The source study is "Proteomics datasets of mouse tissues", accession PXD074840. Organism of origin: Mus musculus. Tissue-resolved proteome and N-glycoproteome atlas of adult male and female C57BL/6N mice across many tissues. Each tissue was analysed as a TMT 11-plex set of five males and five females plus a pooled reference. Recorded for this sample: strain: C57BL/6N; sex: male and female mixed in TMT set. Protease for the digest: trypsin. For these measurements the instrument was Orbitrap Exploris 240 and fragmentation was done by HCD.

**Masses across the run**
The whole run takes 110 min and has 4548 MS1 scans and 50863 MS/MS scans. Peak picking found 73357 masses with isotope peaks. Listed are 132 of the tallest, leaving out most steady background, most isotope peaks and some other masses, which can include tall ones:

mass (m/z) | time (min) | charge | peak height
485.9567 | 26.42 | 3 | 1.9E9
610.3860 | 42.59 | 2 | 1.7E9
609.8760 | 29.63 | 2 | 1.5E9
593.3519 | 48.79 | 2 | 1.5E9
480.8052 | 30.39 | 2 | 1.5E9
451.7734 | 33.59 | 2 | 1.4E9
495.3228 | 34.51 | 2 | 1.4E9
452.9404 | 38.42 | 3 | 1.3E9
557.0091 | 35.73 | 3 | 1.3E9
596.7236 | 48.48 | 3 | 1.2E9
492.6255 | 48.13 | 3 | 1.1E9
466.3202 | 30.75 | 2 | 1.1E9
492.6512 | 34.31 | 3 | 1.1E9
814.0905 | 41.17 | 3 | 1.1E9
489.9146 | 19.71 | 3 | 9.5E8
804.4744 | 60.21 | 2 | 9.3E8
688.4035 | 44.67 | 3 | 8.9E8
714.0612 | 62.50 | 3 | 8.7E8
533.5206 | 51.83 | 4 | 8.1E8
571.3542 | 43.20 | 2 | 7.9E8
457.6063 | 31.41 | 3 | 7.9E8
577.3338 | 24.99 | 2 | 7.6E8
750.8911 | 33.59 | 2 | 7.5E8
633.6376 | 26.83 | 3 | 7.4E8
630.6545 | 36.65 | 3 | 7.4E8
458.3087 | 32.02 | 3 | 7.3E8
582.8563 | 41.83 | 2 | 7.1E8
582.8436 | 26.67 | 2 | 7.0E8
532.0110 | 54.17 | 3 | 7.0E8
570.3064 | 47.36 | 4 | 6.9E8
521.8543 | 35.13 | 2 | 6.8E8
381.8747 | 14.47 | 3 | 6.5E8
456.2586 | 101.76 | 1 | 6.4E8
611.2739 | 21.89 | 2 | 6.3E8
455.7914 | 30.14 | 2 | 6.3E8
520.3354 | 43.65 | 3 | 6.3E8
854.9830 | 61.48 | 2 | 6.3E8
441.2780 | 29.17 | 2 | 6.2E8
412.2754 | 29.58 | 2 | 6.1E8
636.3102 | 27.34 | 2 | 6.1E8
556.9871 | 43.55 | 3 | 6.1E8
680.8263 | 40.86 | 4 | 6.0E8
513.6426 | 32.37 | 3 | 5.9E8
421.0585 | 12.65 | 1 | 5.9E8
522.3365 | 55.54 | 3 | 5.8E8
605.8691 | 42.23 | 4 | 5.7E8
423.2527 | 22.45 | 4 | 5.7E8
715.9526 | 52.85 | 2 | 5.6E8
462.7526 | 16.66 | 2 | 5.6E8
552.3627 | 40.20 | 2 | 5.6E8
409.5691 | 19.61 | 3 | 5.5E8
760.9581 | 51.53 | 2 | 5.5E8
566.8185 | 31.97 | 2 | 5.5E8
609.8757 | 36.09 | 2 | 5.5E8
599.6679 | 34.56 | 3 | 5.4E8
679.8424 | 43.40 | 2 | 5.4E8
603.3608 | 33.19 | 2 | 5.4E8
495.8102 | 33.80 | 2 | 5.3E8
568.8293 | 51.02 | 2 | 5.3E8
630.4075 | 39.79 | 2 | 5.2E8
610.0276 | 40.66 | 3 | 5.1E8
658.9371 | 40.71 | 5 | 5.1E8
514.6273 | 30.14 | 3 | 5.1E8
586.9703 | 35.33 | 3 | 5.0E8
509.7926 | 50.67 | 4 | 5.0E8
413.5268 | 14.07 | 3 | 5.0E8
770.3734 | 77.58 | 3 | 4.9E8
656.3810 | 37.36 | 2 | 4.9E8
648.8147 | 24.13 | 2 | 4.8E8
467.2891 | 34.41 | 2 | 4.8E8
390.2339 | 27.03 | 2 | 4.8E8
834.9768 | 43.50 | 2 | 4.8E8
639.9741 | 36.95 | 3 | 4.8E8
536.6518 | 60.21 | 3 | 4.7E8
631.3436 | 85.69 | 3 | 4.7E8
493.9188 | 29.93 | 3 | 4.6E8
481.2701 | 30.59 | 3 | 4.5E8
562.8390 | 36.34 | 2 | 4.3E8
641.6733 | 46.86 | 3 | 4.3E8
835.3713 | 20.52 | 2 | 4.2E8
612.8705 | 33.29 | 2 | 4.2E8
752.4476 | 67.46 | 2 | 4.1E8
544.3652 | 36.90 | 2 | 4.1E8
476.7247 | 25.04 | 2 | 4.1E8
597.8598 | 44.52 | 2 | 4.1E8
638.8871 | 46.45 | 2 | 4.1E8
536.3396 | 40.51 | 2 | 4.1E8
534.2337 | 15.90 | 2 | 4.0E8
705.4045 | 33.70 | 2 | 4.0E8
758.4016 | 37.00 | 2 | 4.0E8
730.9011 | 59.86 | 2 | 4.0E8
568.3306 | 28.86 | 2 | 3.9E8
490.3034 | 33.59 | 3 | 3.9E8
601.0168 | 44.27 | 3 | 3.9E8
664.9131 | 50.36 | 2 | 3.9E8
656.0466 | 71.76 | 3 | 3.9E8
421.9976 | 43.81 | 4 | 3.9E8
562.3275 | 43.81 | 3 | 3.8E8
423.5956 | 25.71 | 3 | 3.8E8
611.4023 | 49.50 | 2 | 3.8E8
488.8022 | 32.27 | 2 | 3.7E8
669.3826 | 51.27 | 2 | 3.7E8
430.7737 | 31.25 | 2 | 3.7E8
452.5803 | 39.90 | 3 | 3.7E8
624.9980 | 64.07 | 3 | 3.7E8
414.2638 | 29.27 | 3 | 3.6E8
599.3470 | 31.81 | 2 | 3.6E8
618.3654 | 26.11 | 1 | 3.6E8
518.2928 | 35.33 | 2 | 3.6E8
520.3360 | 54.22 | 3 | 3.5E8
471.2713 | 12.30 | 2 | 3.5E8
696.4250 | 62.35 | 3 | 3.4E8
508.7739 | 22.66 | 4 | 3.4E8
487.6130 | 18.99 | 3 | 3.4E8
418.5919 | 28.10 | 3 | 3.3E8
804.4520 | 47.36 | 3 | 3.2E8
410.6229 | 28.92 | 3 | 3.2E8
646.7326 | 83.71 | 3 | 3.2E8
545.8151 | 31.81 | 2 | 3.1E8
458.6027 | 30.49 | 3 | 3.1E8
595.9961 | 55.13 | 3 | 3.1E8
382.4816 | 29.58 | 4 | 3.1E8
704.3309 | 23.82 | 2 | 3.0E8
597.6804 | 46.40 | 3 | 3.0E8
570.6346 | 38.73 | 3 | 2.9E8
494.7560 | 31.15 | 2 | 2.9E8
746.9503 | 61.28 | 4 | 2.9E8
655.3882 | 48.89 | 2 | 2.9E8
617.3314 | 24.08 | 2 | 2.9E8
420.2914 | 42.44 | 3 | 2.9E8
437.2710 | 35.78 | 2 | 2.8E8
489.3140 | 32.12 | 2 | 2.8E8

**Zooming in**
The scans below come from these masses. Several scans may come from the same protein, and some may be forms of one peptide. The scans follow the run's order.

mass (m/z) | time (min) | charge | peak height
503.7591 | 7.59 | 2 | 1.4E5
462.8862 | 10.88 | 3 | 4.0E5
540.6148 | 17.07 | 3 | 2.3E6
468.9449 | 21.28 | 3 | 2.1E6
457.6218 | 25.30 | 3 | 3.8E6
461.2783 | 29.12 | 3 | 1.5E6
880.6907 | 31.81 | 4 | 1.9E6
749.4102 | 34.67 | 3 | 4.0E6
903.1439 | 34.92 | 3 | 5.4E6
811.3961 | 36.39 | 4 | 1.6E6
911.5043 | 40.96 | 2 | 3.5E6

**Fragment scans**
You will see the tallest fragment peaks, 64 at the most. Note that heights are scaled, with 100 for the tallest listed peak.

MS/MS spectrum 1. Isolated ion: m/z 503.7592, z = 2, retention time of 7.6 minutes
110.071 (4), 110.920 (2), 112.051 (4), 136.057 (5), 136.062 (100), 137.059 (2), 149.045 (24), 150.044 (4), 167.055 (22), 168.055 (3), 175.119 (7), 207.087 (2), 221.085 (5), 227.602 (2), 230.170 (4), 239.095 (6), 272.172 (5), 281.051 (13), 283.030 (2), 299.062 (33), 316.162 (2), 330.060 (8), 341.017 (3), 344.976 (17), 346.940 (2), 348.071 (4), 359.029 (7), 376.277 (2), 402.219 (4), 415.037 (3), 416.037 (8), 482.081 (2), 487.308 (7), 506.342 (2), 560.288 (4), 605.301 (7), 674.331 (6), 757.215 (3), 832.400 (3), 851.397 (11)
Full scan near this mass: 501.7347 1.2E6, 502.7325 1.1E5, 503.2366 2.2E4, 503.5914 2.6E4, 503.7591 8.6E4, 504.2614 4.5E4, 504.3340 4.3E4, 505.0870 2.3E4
Marked peaks: y1 at 175.119; y6 at 605.301; b2 at 402.219; b4 at 560.288; b5 at 674.331; b7 at 832.400; y3-NH3 at 316.162; tag ion at 230.170
Proposed sequence: (+229.16)-GDTGNTGR
Conf.: uncertain, 55%
Alternatives: something unlisted (uncertain, 45%)
Protein: Collagen alpha-2(I) chain (Col1a2, Q01149), if the peptide is right

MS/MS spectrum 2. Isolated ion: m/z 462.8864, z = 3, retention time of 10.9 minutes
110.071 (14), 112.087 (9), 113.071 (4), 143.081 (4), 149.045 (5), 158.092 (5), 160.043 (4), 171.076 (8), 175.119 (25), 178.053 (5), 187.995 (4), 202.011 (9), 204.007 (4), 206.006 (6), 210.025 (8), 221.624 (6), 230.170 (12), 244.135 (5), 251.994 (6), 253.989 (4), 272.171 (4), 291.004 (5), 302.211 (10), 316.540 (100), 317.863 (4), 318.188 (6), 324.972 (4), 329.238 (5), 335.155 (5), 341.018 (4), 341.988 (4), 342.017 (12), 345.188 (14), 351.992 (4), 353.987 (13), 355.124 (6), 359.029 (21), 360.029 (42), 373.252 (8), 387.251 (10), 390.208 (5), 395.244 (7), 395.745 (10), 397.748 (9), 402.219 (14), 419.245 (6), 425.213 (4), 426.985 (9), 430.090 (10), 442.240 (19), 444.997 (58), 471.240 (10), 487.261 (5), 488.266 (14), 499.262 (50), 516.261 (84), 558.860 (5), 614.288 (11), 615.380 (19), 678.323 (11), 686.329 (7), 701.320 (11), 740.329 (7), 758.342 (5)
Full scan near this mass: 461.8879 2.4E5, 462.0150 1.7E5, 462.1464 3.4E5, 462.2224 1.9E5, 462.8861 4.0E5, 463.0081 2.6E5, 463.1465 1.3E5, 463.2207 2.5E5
Marked peaks: y1 at 175.119; y3 at 345.188; y4 at 442.240; y4^2 at 221.624; y5 at 499.262; y6 at 614.288; y7 at 701.320; y8 at 758.342; b2 at 402.219; b3 at 516.261; b5 at 686.329; y1-NH3 at 158.092; y4-NH3 at 425.213; y8-H2O at 740.329; a3 at 488.266; imm R-NH3 at 112.087; tag ion at 230.170
Proposed sequence: (+229.16)-DGNP(+15.99)GSDGPP(+15.99)GR
Conf.: favoured, 75%
Alternatives: something unlisted (outside chance, 25%)
Protein: Collagen alpha-2(I) chain (Col1a2, Q01149), if the peptide is right

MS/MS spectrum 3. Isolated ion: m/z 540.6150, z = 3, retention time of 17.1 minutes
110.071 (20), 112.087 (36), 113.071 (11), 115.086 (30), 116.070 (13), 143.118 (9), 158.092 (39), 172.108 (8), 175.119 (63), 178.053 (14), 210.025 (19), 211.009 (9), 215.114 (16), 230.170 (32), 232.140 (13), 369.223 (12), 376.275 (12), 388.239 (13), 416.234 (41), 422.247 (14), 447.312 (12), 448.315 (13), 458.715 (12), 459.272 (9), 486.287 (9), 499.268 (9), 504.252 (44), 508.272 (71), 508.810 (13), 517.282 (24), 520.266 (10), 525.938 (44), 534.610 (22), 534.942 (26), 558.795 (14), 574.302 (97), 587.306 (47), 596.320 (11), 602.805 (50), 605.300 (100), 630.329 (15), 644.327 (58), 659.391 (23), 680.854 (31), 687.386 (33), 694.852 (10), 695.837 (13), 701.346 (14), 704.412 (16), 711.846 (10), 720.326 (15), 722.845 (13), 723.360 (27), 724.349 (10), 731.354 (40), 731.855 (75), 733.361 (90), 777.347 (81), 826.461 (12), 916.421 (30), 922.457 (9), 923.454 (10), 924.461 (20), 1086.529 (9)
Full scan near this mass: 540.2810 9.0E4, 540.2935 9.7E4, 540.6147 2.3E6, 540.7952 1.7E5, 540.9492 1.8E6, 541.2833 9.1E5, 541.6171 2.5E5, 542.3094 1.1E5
Marked peaks: y1 at 175.119; y2 at 232.140; y5 at 504.252; y6 at 605.300; y7 at 720.326; y8 at 777.347; y12^2 at 602.805; b2 at 416.234; b3 at 517.282; b4 at 574.302; b5 at 687.386; b6^2 at 422.247; b8^2 at 508.272; b9^2 at 558.795; b10^2 at 587.306; b11^2 at 644.327; b12^2 at 694.852; b13^2 at 723.360; y1-NH3 at 158.092; y2-NH3 at 215.114; y9-NH3 at 916.421; y9-NH3^2 at 458.715; y11-NH3 at 1086.529; b3-H2O at 499.268; b6-NH3 at 826.461; a2 at 388.239; a5 at 659.391; precursor-H2O^3 at 534.610; precursor-NH3^3 at 534.942; imm R-NH3 at 112.087; tag ion at 230.170
Proposed sequence: (+229.16)-GETGLRGDTGNTGR
Conf.: secure, 99%
Protein: Collagen alpha-2(I) chain (Col1a2, Q01149)

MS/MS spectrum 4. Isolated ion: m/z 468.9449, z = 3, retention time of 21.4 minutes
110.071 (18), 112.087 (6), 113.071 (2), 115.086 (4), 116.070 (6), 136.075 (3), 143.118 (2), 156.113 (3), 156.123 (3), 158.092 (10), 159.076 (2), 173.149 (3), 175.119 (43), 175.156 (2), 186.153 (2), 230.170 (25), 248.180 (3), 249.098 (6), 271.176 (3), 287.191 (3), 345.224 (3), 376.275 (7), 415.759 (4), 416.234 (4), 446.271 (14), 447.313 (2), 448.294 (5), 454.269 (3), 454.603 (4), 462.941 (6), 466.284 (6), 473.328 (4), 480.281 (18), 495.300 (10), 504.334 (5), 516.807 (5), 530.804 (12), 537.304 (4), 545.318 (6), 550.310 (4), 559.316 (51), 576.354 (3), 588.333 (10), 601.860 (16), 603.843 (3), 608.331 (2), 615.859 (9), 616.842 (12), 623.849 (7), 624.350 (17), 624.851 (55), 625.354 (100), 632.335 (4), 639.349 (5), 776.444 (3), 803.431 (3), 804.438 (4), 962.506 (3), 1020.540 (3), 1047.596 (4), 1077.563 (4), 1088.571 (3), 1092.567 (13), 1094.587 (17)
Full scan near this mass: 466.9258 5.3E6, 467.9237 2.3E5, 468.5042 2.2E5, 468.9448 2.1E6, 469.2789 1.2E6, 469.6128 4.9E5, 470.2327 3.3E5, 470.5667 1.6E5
Marked peaks: y1 at 175.119; y3 at 345.224; y4 at 446.271; y6 at 632.335; y7^2 at 495.300; b1 at 287.191; b2 at 416.234; b4^2 at 415.759; b5^2 at 480.281; b6^2 at 530.804; b7^2 at 559.316; b8^2 at 615.859; y1-NH3 at 158.092; y2-NH3 at 271.176; b7-H2O^2 at 550.310; precursor-H2O^3 at 462.941; imm R-NH3 at 112.087; tag ion at 230.170
Proposed sequence: (+229.16)-GEK(+229.16)GETGLR
Conf.: secure, 99%
Protein: Collagen alpha-2(I) chain (Col1a2, Q01149)

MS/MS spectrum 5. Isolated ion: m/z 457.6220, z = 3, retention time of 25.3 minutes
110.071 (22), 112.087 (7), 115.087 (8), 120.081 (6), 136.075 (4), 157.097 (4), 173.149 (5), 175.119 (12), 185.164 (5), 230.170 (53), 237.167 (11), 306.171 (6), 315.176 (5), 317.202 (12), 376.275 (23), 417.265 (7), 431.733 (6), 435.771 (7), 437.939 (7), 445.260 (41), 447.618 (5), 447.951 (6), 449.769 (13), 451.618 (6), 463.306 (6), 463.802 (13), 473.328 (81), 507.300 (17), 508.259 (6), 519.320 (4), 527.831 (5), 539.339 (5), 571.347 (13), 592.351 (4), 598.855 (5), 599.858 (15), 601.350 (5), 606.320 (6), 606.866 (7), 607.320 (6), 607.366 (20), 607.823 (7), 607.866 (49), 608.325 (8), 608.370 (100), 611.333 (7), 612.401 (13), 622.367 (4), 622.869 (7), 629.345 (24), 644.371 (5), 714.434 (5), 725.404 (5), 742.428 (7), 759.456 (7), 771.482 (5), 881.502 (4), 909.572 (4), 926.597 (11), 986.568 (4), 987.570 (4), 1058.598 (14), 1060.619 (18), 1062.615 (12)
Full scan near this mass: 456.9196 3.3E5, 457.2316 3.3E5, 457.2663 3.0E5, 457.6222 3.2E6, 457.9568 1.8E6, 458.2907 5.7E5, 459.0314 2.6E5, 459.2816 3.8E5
Marked peaks: y1 at 376.275; y2 at 473.328; y2^2 at 237.167; y6 at 926.597; y6^2 at 463.802; y7^2 at 527.831; b1 at 317.202; b2 at 445.260; b4 at 629.345; b5 at 742.428; b6^2 at 449.769; y3-NH3 at 612.401; y6-NH3 at 909.572; y7-NH3^2 at 519.320; b4-H2O at 611.333; b5-NH3 at 725.404; b6-NH3 at 881.502; a2 at 417.265; a4 at 601.350; a5 at 714.434; precursor-H2O^3 at 451.618; imm R-NH3 at 112.087; tag ion at 230.170
Proposed sequence: (+229.16)-SQPSLRPK(+229.16)
Conf.: secure, 99%
Protein: Collagen alpha-2(I) chain (Col1a2, Q01149)

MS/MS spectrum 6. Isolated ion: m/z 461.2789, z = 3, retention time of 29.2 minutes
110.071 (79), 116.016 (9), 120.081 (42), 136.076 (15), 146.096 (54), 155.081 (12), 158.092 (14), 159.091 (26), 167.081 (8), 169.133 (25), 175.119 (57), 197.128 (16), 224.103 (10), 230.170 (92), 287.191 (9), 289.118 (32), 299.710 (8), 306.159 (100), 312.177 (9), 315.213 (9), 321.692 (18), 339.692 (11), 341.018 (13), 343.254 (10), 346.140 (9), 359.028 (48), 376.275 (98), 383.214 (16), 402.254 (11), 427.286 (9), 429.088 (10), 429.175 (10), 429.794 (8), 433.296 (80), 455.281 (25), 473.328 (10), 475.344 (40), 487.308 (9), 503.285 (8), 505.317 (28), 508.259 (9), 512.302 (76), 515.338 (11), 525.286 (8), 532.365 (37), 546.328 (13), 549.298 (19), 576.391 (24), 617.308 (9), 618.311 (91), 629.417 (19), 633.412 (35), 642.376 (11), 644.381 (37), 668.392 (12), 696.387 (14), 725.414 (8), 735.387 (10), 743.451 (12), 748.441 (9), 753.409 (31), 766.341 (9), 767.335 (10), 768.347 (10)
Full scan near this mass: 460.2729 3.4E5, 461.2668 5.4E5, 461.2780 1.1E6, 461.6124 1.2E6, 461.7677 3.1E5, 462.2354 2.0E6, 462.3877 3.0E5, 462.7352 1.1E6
Marked peaks: y1 at 376.275; y2 at 433.296; y3 at 532.365; y4 at 629.417; y4^2 at 315.213; b1 at 287.191; b3 at 455.281; b4 at 512.302; b6 at 696.387; b7 at 753.409; y3-NH3 at 515.338; a3 at 427.286; a6 at 668.392; a7 at 725.414; tag ion at 230.170
Proposed sequence: (+229.16)-GPAGPSGPVGK(+229.16)
Conf.: secure, 99%
Protein: Collagen alpha-2(I) chain (Col1a2, Q01149)

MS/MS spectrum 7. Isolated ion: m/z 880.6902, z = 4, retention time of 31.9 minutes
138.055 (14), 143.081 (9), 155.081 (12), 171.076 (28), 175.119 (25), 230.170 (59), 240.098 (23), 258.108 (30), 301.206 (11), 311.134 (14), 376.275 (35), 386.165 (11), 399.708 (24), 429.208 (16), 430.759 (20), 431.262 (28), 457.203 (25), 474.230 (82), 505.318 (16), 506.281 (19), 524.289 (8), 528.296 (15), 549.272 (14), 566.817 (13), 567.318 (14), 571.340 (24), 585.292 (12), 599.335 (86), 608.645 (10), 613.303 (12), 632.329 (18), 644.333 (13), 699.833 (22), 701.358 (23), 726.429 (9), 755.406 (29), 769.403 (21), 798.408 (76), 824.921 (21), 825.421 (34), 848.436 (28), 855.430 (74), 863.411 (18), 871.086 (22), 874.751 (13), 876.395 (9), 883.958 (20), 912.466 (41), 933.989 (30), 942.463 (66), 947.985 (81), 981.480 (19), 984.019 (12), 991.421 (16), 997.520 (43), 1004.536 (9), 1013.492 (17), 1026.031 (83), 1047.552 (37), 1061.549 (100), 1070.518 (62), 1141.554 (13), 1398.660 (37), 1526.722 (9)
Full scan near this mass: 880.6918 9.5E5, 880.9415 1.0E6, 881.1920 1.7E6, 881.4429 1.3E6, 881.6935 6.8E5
Marked peaks: y1 at 175.119; y4 at 474.230; y6 at 644.333; y7 at 701.358; y8 at 798.408; y8^2 at 399.708; y9 at 855.430; y10 at 942.463; y11 at 1013.492; y12 at 1070.518; y13 at 1141.554; y16 at 1398.660; y16^2 at 699.833; y18 at 1526.722; b4 at 528.296; b5 at 599.335; b7 at 769.403; b9 at 981.480; b12^2 at 755.406; b14^2 at 848.436; b15^2 at 883.958; b16^2 at 912.466; b17^2 at 947.985; b18^2 at 997.520; b19^2 at 1026.031; b20^2 at 1061.549; y4-NH3 at 457.203; a5 at 571.340; internal P(+15.99)G-CO at 143.081; internal GP at 155.081; internal P(+15.99)G at 171.076; internal GEA-H2O at 240.098; internal GEA at 258.108; internal P(+15.99)GSAG at 386.165; tag ion at 230.170
Proposed sequence: (+229.16)-GPSGAP(+15.99)GPDGNK(+229.16)GEAGAVGAP(+15.99)GSAGASGPGGLP(+15.99)GER
Conf.: favoured, 75%
Alternatives: something unlisted (outside chance, 25%)
Protein: Collagen alpha-2(I) chain (Col1a2, Q01149), if the peptide is right

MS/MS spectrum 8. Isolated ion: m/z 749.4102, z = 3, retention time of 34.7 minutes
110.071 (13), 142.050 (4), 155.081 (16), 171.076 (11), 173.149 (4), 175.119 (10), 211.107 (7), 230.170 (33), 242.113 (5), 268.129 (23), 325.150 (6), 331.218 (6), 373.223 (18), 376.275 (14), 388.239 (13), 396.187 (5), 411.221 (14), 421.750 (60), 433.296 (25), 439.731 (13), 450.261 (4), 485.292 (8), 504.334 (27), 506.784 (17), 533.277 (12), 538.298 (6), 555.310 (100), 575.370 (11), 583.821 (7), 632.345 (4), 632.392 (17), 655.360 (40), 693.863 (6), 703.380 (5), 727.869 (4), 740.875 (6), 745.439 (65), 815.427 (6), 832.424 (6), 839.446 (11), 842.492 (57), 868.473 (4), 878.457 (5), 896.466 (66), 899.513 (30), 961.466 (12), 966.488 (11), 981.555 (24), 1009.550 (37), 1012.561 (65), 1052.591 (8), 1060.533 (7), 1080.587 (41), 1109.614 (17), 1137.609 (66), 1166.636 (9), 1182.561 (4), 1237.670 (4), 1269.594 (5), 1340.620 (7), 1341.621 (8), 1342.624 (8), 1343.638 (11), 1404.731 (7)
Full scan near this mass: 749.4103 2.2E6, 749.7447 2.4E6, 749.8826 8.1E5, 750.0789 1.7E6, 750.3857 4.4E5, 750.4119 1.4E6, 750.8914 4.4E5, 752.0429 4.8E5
Marked peaks: y1 at 376.275; y2 at 433.296; y3 at 504.334; y4 at 575.370; y5 at 632.392; y6 at 745.439; y6^2 at 373.223; y7 at 842.492; y7^2 at 421.750; y8 at 899.513; y8^2 at 450.261; y9 at 1012.561; y9^2 at 506.784; y10 at 1109.614; y10^2 at 555.310; y11 at 1166.636; y11^2 at 583.821; y12 at 1237.670; b1 at 331.218; b2 at 388.239; b3 at 485.292; b5 at 655.360; b7 at 839.446; b8 at 896.466; b9 at 1009.550; b10 at 1080.587; b11 at 1137.609; b14 at 1404.731; b8-H2O at 878.457; a8 at 868.473; a9 at 981.555; a10 at 1052.591; internal GP at 155.081; internal P(+15.99)G at 171.076; internal PP(+15.99) at 211.107; internal GPS at 242.113; internal GPP(+15.99) at 268.129; internal GPP(+15.99)G at 325.150; tag ion at 230.170
Proposed sequence: (+229.16)-TGPP(+15.99)GPSGIAGPP(+15.99)GPP(+15.99)GAAGK(+229.16)
Conf.: favoured, 75%
Alternatives: something unlisted (outside chance, 25%)
Protein: Collagen alpha-2(I) chain (Col1a2, Q01149), if the peptide is right

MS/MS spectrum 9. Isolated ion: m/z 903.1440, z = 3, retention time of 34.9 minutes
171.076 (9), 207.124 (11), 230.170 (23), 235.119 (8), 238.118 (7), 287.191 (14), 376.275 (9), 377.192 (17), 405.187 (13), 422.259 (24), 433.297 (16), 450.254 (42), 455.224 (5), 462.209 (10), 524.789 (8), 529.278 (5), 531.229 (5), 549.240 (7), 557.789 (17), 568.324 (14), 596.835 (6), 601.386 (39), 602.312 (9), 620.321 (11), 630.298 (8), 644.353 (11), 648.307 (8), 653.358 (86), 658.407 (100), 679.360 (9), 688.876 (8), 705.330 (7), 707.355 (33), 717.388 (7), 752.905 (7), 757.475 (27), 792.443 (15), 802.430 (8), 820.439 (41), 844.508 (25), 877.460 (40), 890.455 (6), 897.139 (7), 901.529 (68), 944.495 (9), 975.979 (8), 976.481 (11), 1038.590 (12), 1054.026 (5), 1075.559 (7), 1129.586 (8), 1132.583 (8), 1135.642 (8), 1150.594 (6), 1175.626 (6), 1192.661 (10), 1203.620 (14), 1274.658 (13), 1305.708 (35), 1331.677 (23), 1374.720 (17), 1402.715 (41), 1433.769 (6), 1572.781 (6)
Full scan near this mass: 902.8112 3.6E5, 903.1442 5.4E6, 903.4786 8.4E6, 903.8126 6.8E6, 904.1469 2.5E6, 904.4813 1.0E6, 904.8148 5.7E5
Marked peaks: y1 at 376.275; y2 at 433.297; y4 at 601.386; y5 at 658.407; y6 at 757.475; y7 at 844.508; y8 at 901.529; y9 at 1038.590; y10 at 1135.642; y10^2 at 568.324; y11 at 1192.661; y11^2 at 596.835; y12 at 1305.708; y12^2 at 653.358; y13^2 at 688.876; y14 at 1433.769; y14^2 at 717.388; y15^2 at 752.905; y20^2 at 944.495; y24^2 at 1129.586; b1 at 287.191; b2 at 450.254; b4 at 620.321; b5 at 707.355; b6 at 820.439; b7 at 877.460; b9 at 1075.559; b10 at 1132.583; b11 at 1203.620; b12 at 1274.658; b13 at 1331.677; b14 at 1402.715; b16 at 1572.781; b20^2 at 975.979; b22^2 at 1054.026; y11-NH3 at 1175.626; y12-H2O^2 at 644.353; b4-H2O at 602.312; b6-H2O at 802.430; a2 at 422.259; a5 at 679.360; a6 at 792.443; a14 at 1374.720; precursor-H2O^3 at 897.139; internal P(+15.99)G at 171.076; internal PH-CO at 207.124; internal PH at 235.119; internal P(+15.99)GPH at 405.187; internal PTGAAG at 455.224; internal P(+15.99)GPHG at 462.209; internal P(+15.99)GPHGS at 549.240; tag ion at 230.170; b20^2 iso1 at 976.481
Proposed sequence: (+229.16)-GYP(+15.99)GSIGPTGAAGAP(+15.99)GPHGSVGPAGK(+229.16)
Conf.: favoured, 75%
Alternatives: something unlisted (outside chance, 25%)
Protein: Collagen alpha-2(I) chain (Col1a2, Q01149), if the peptide is right

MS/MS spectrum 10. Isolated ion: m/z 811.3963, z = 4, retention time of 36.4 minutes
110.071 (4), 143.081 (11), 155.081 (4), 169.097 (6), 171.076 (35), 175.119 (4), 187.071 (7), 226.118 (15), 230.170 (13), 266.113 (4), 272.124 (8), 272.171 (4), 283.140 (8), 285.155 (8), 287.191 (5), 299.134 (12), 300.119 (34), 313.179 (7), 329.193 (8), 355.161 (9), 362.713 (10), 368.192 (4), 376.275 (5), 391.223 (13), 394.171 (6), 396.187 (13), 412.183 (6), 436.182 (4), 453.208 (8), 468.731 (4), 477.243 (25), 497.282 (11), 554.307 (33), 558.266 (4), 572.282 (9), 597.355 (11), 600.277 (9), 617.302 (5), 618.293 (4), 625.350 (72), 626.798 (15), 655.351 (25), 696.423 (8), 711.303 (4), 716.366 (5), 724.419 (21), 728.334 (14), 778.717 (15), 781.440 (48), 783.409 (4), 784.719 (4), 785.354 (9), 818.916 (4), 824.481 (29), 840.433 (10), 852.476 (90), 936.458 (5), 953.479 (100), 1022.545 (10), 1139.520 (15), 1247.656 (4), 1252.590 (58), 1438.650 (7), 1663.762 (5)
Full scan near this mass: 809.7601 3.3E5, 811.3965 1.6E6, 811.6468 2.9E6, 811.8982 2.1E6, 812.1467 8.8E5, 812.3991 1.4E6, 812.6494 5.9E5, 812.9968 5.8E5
Marked peaks: y1 at 175.119; y2 at 272.171; y3 at 329.193; y5 at 497.282; y7 at 655.351; y8 at 783.409; y9 at 840.433; y10 at 953.479; y10^2 at 477.243; y13 at 1252.590; y13^2 at 626.798; y15 at 1438.650; y18 at 1663.762; y24^2 at 1139.520; b1 at 287.191; b5 at 625.350; b6 at 724.419; b7 at 781.440; b8 at 852.476; b10 at 1022.545; b12 at 1247.656; y10-NH3 at 936.458; y10-NH3^2 at 468.731; a5 at 597.355; a6 at 696.423; a8 at 824.481; internal P(+15.99)G-CO at 143.081; internal GP at 155.081; internal PA at 169.097; internal P(+15.99)G at 171.076; internal GE at 187.071; internal PQ at 226.118; internal GPQ at 283.140; internal GAVG at 285.155; internal P(+15.99)GQ at 299.134; internal GEP(+15.99) at 300.119; internal PAGE at 355.161; internal P(+15.99)GPQ at 396.187; internal P(+15.99)GPQG at 453.208; internal PQGFQ at 558.266; internal P(+15.99)GPQGF at 600.277; tag ion at 230.170
Proposed sequence: (+229.16)-GPP(+15.99)GAVGAP(+15.99)GPQGFQGPAGEP(+15.99)GEP(+15.99)GQTGPAGPR
Conf.: favoured, 65%
Alternatives: something unlisted (outside chance, 35%)
Protein: Collagen alpha-2(I) chain (Col1a2, Q01149), if the peptide is right

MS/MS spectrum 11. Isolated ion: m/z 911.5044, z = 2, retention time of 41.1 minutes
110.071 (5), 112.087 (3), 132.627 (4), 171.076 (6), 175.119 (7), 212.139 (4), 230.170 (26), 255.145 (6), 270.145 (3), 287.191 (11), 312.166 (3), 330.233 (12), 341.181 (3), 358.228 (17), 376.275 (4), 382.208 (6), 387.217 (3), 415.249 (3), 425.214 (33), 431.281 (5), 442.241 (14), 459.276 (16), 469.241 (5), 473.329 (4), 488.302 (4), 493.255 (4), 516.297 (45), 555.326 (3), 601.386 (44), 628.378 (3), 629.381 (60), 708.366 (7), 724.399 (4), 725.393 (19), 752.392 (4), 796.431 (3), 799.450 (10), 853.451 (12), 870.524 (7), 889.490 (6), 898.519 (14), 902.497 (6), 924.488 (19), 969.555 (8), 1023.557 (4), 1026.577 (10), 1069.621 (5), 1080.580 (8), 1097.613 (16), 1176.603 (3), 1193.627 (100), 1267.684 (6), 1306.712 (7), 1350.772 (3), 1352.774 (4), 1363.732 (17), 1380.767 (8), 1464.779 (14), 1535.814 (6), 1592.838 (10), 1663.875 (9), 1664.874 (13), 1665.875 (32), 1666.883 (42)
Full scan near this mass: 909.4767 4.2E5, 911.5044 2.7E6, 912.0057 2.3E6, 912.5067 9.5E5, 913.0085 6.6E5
Marked peaks: y1 at 175.119; y4 at 442.241; y5 at 555.326; y7 at 725.393; y8 at 796.431; y9 at 853.451; y10 at 924.488; y11 at 1023.557; y12 at 1080.580; y13 at 1193.627; y14 at 1306.712; y15 at 1363.732; y16 at 1464.779; y17 at 1535.814; b1 at 287.191; b2 at 358.228; b3 at 459.276; b4 at 516.297; b5 at 629.381; b7 at 799.450; b8 at 898.519; b9 at 969.555; b10 at 1026.577; b11 at 1097.613; b13 at 1267.684; b14 at 1380.767; y2-NH3 at 255.145; y3-NH3 at 312.166; y4-NH3 at 425.214; y7-NH3 at 708.366; y13-NH3 at 1176.603; a2 at 330.233; a3 at 431.281; a4 at 488.302; a5 at 601.386; a8 at 870.524; a11 at 1069.621; a14 at 1352.774; precursor-H2O^2 at 902.497; internal P(+15.99)G at 171.076; internal P(+15.99)GV at 270.145; internal GLP(+15.99)G at 341.181; internal P(+15.99)GVAGA at 469.241; imm R-NH3 at 112.087; tag ion at 230.170
Proposed sequence: (+229.16)-GATGLP(+15.99)GVAGAP(+15.99)GLP(+15.99)GPR
Conf.: favoured, 75%
Alternatives: something unlisted (outside chance, 25%)
Protein: Collagen alpha-2(I) chain (Col1a2, Q01149), if the peptide is right

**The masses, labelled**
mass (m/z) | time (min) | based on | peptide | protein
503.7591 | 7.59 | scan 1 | (+229.16)-GDTGNTGR (uncertain) | Col1a2, if the peptide is right
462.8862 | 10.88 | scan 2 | (+229.16)-DGNP(+15.99)GSDGPP(+15.99)GR (uncertain) | Col1a2, if the peptide is right
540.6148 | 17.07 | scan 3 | (+229.16)-GETGLRGDTGNTGR | Col1a2
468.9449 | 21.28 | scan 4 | (+229.16)-GEK(+229.16)GETGLR | Col1a2
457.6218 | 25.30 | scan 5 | (+229.16)-SQPSLRPK(+229.16) | Col1a2
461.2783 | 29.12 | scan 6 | (+229.16)-GPAGPSGPVGK(+229.16) | Col1a2
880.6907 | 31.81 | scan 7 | (+229.16)-GPSGAP(+15.99)GPDGNK(+229.16)GEAGAVGAP(+15.99)GSAGASGPGGLP(+15.99)GER (uncertain) | Col1a2, if the peptide is right
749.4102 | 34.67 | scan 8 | (+229.16)-TGPP(+15.99)GPSGIAGPP(+15.99)GPP(+15.99)GAAGK(+229.16) (uncertain) | Col1a2, if the peptide is right
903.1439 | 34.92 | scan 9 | (+229.16)-GYP(+15.99)GSIGPTGAAGAP(+15.99)GPHGSVGPAGK(+229.16) (uncertain) | Col1a2, if the peptide is right
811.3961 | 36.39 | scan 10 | (+229.16)-GPP(+15.99)GAVGAP(+15.99)GPQGFQGPAGEP(+15.99)GEP(+15.99)GQTGPAGPR (uncertain) | Col1a2, if the peptide is right
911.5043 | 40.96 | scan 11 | (+229.16)-GATGLP(+15.99)GVAGAP(+15.99)GLP(+15.99)GPR (uncertain) | Col1a2, if the peptide is right

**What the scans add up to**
- Scans 3, 4, 5 and 6: 4 peptides of Collagen alpha-2(I) chain (Col1a2, Q01149). These scans cover residues 661-677, 1060-1070 and 1130-1137 of its 1372 residues. Scans 1, 2, 7, 8, 9, 10 and 11 may belong here too.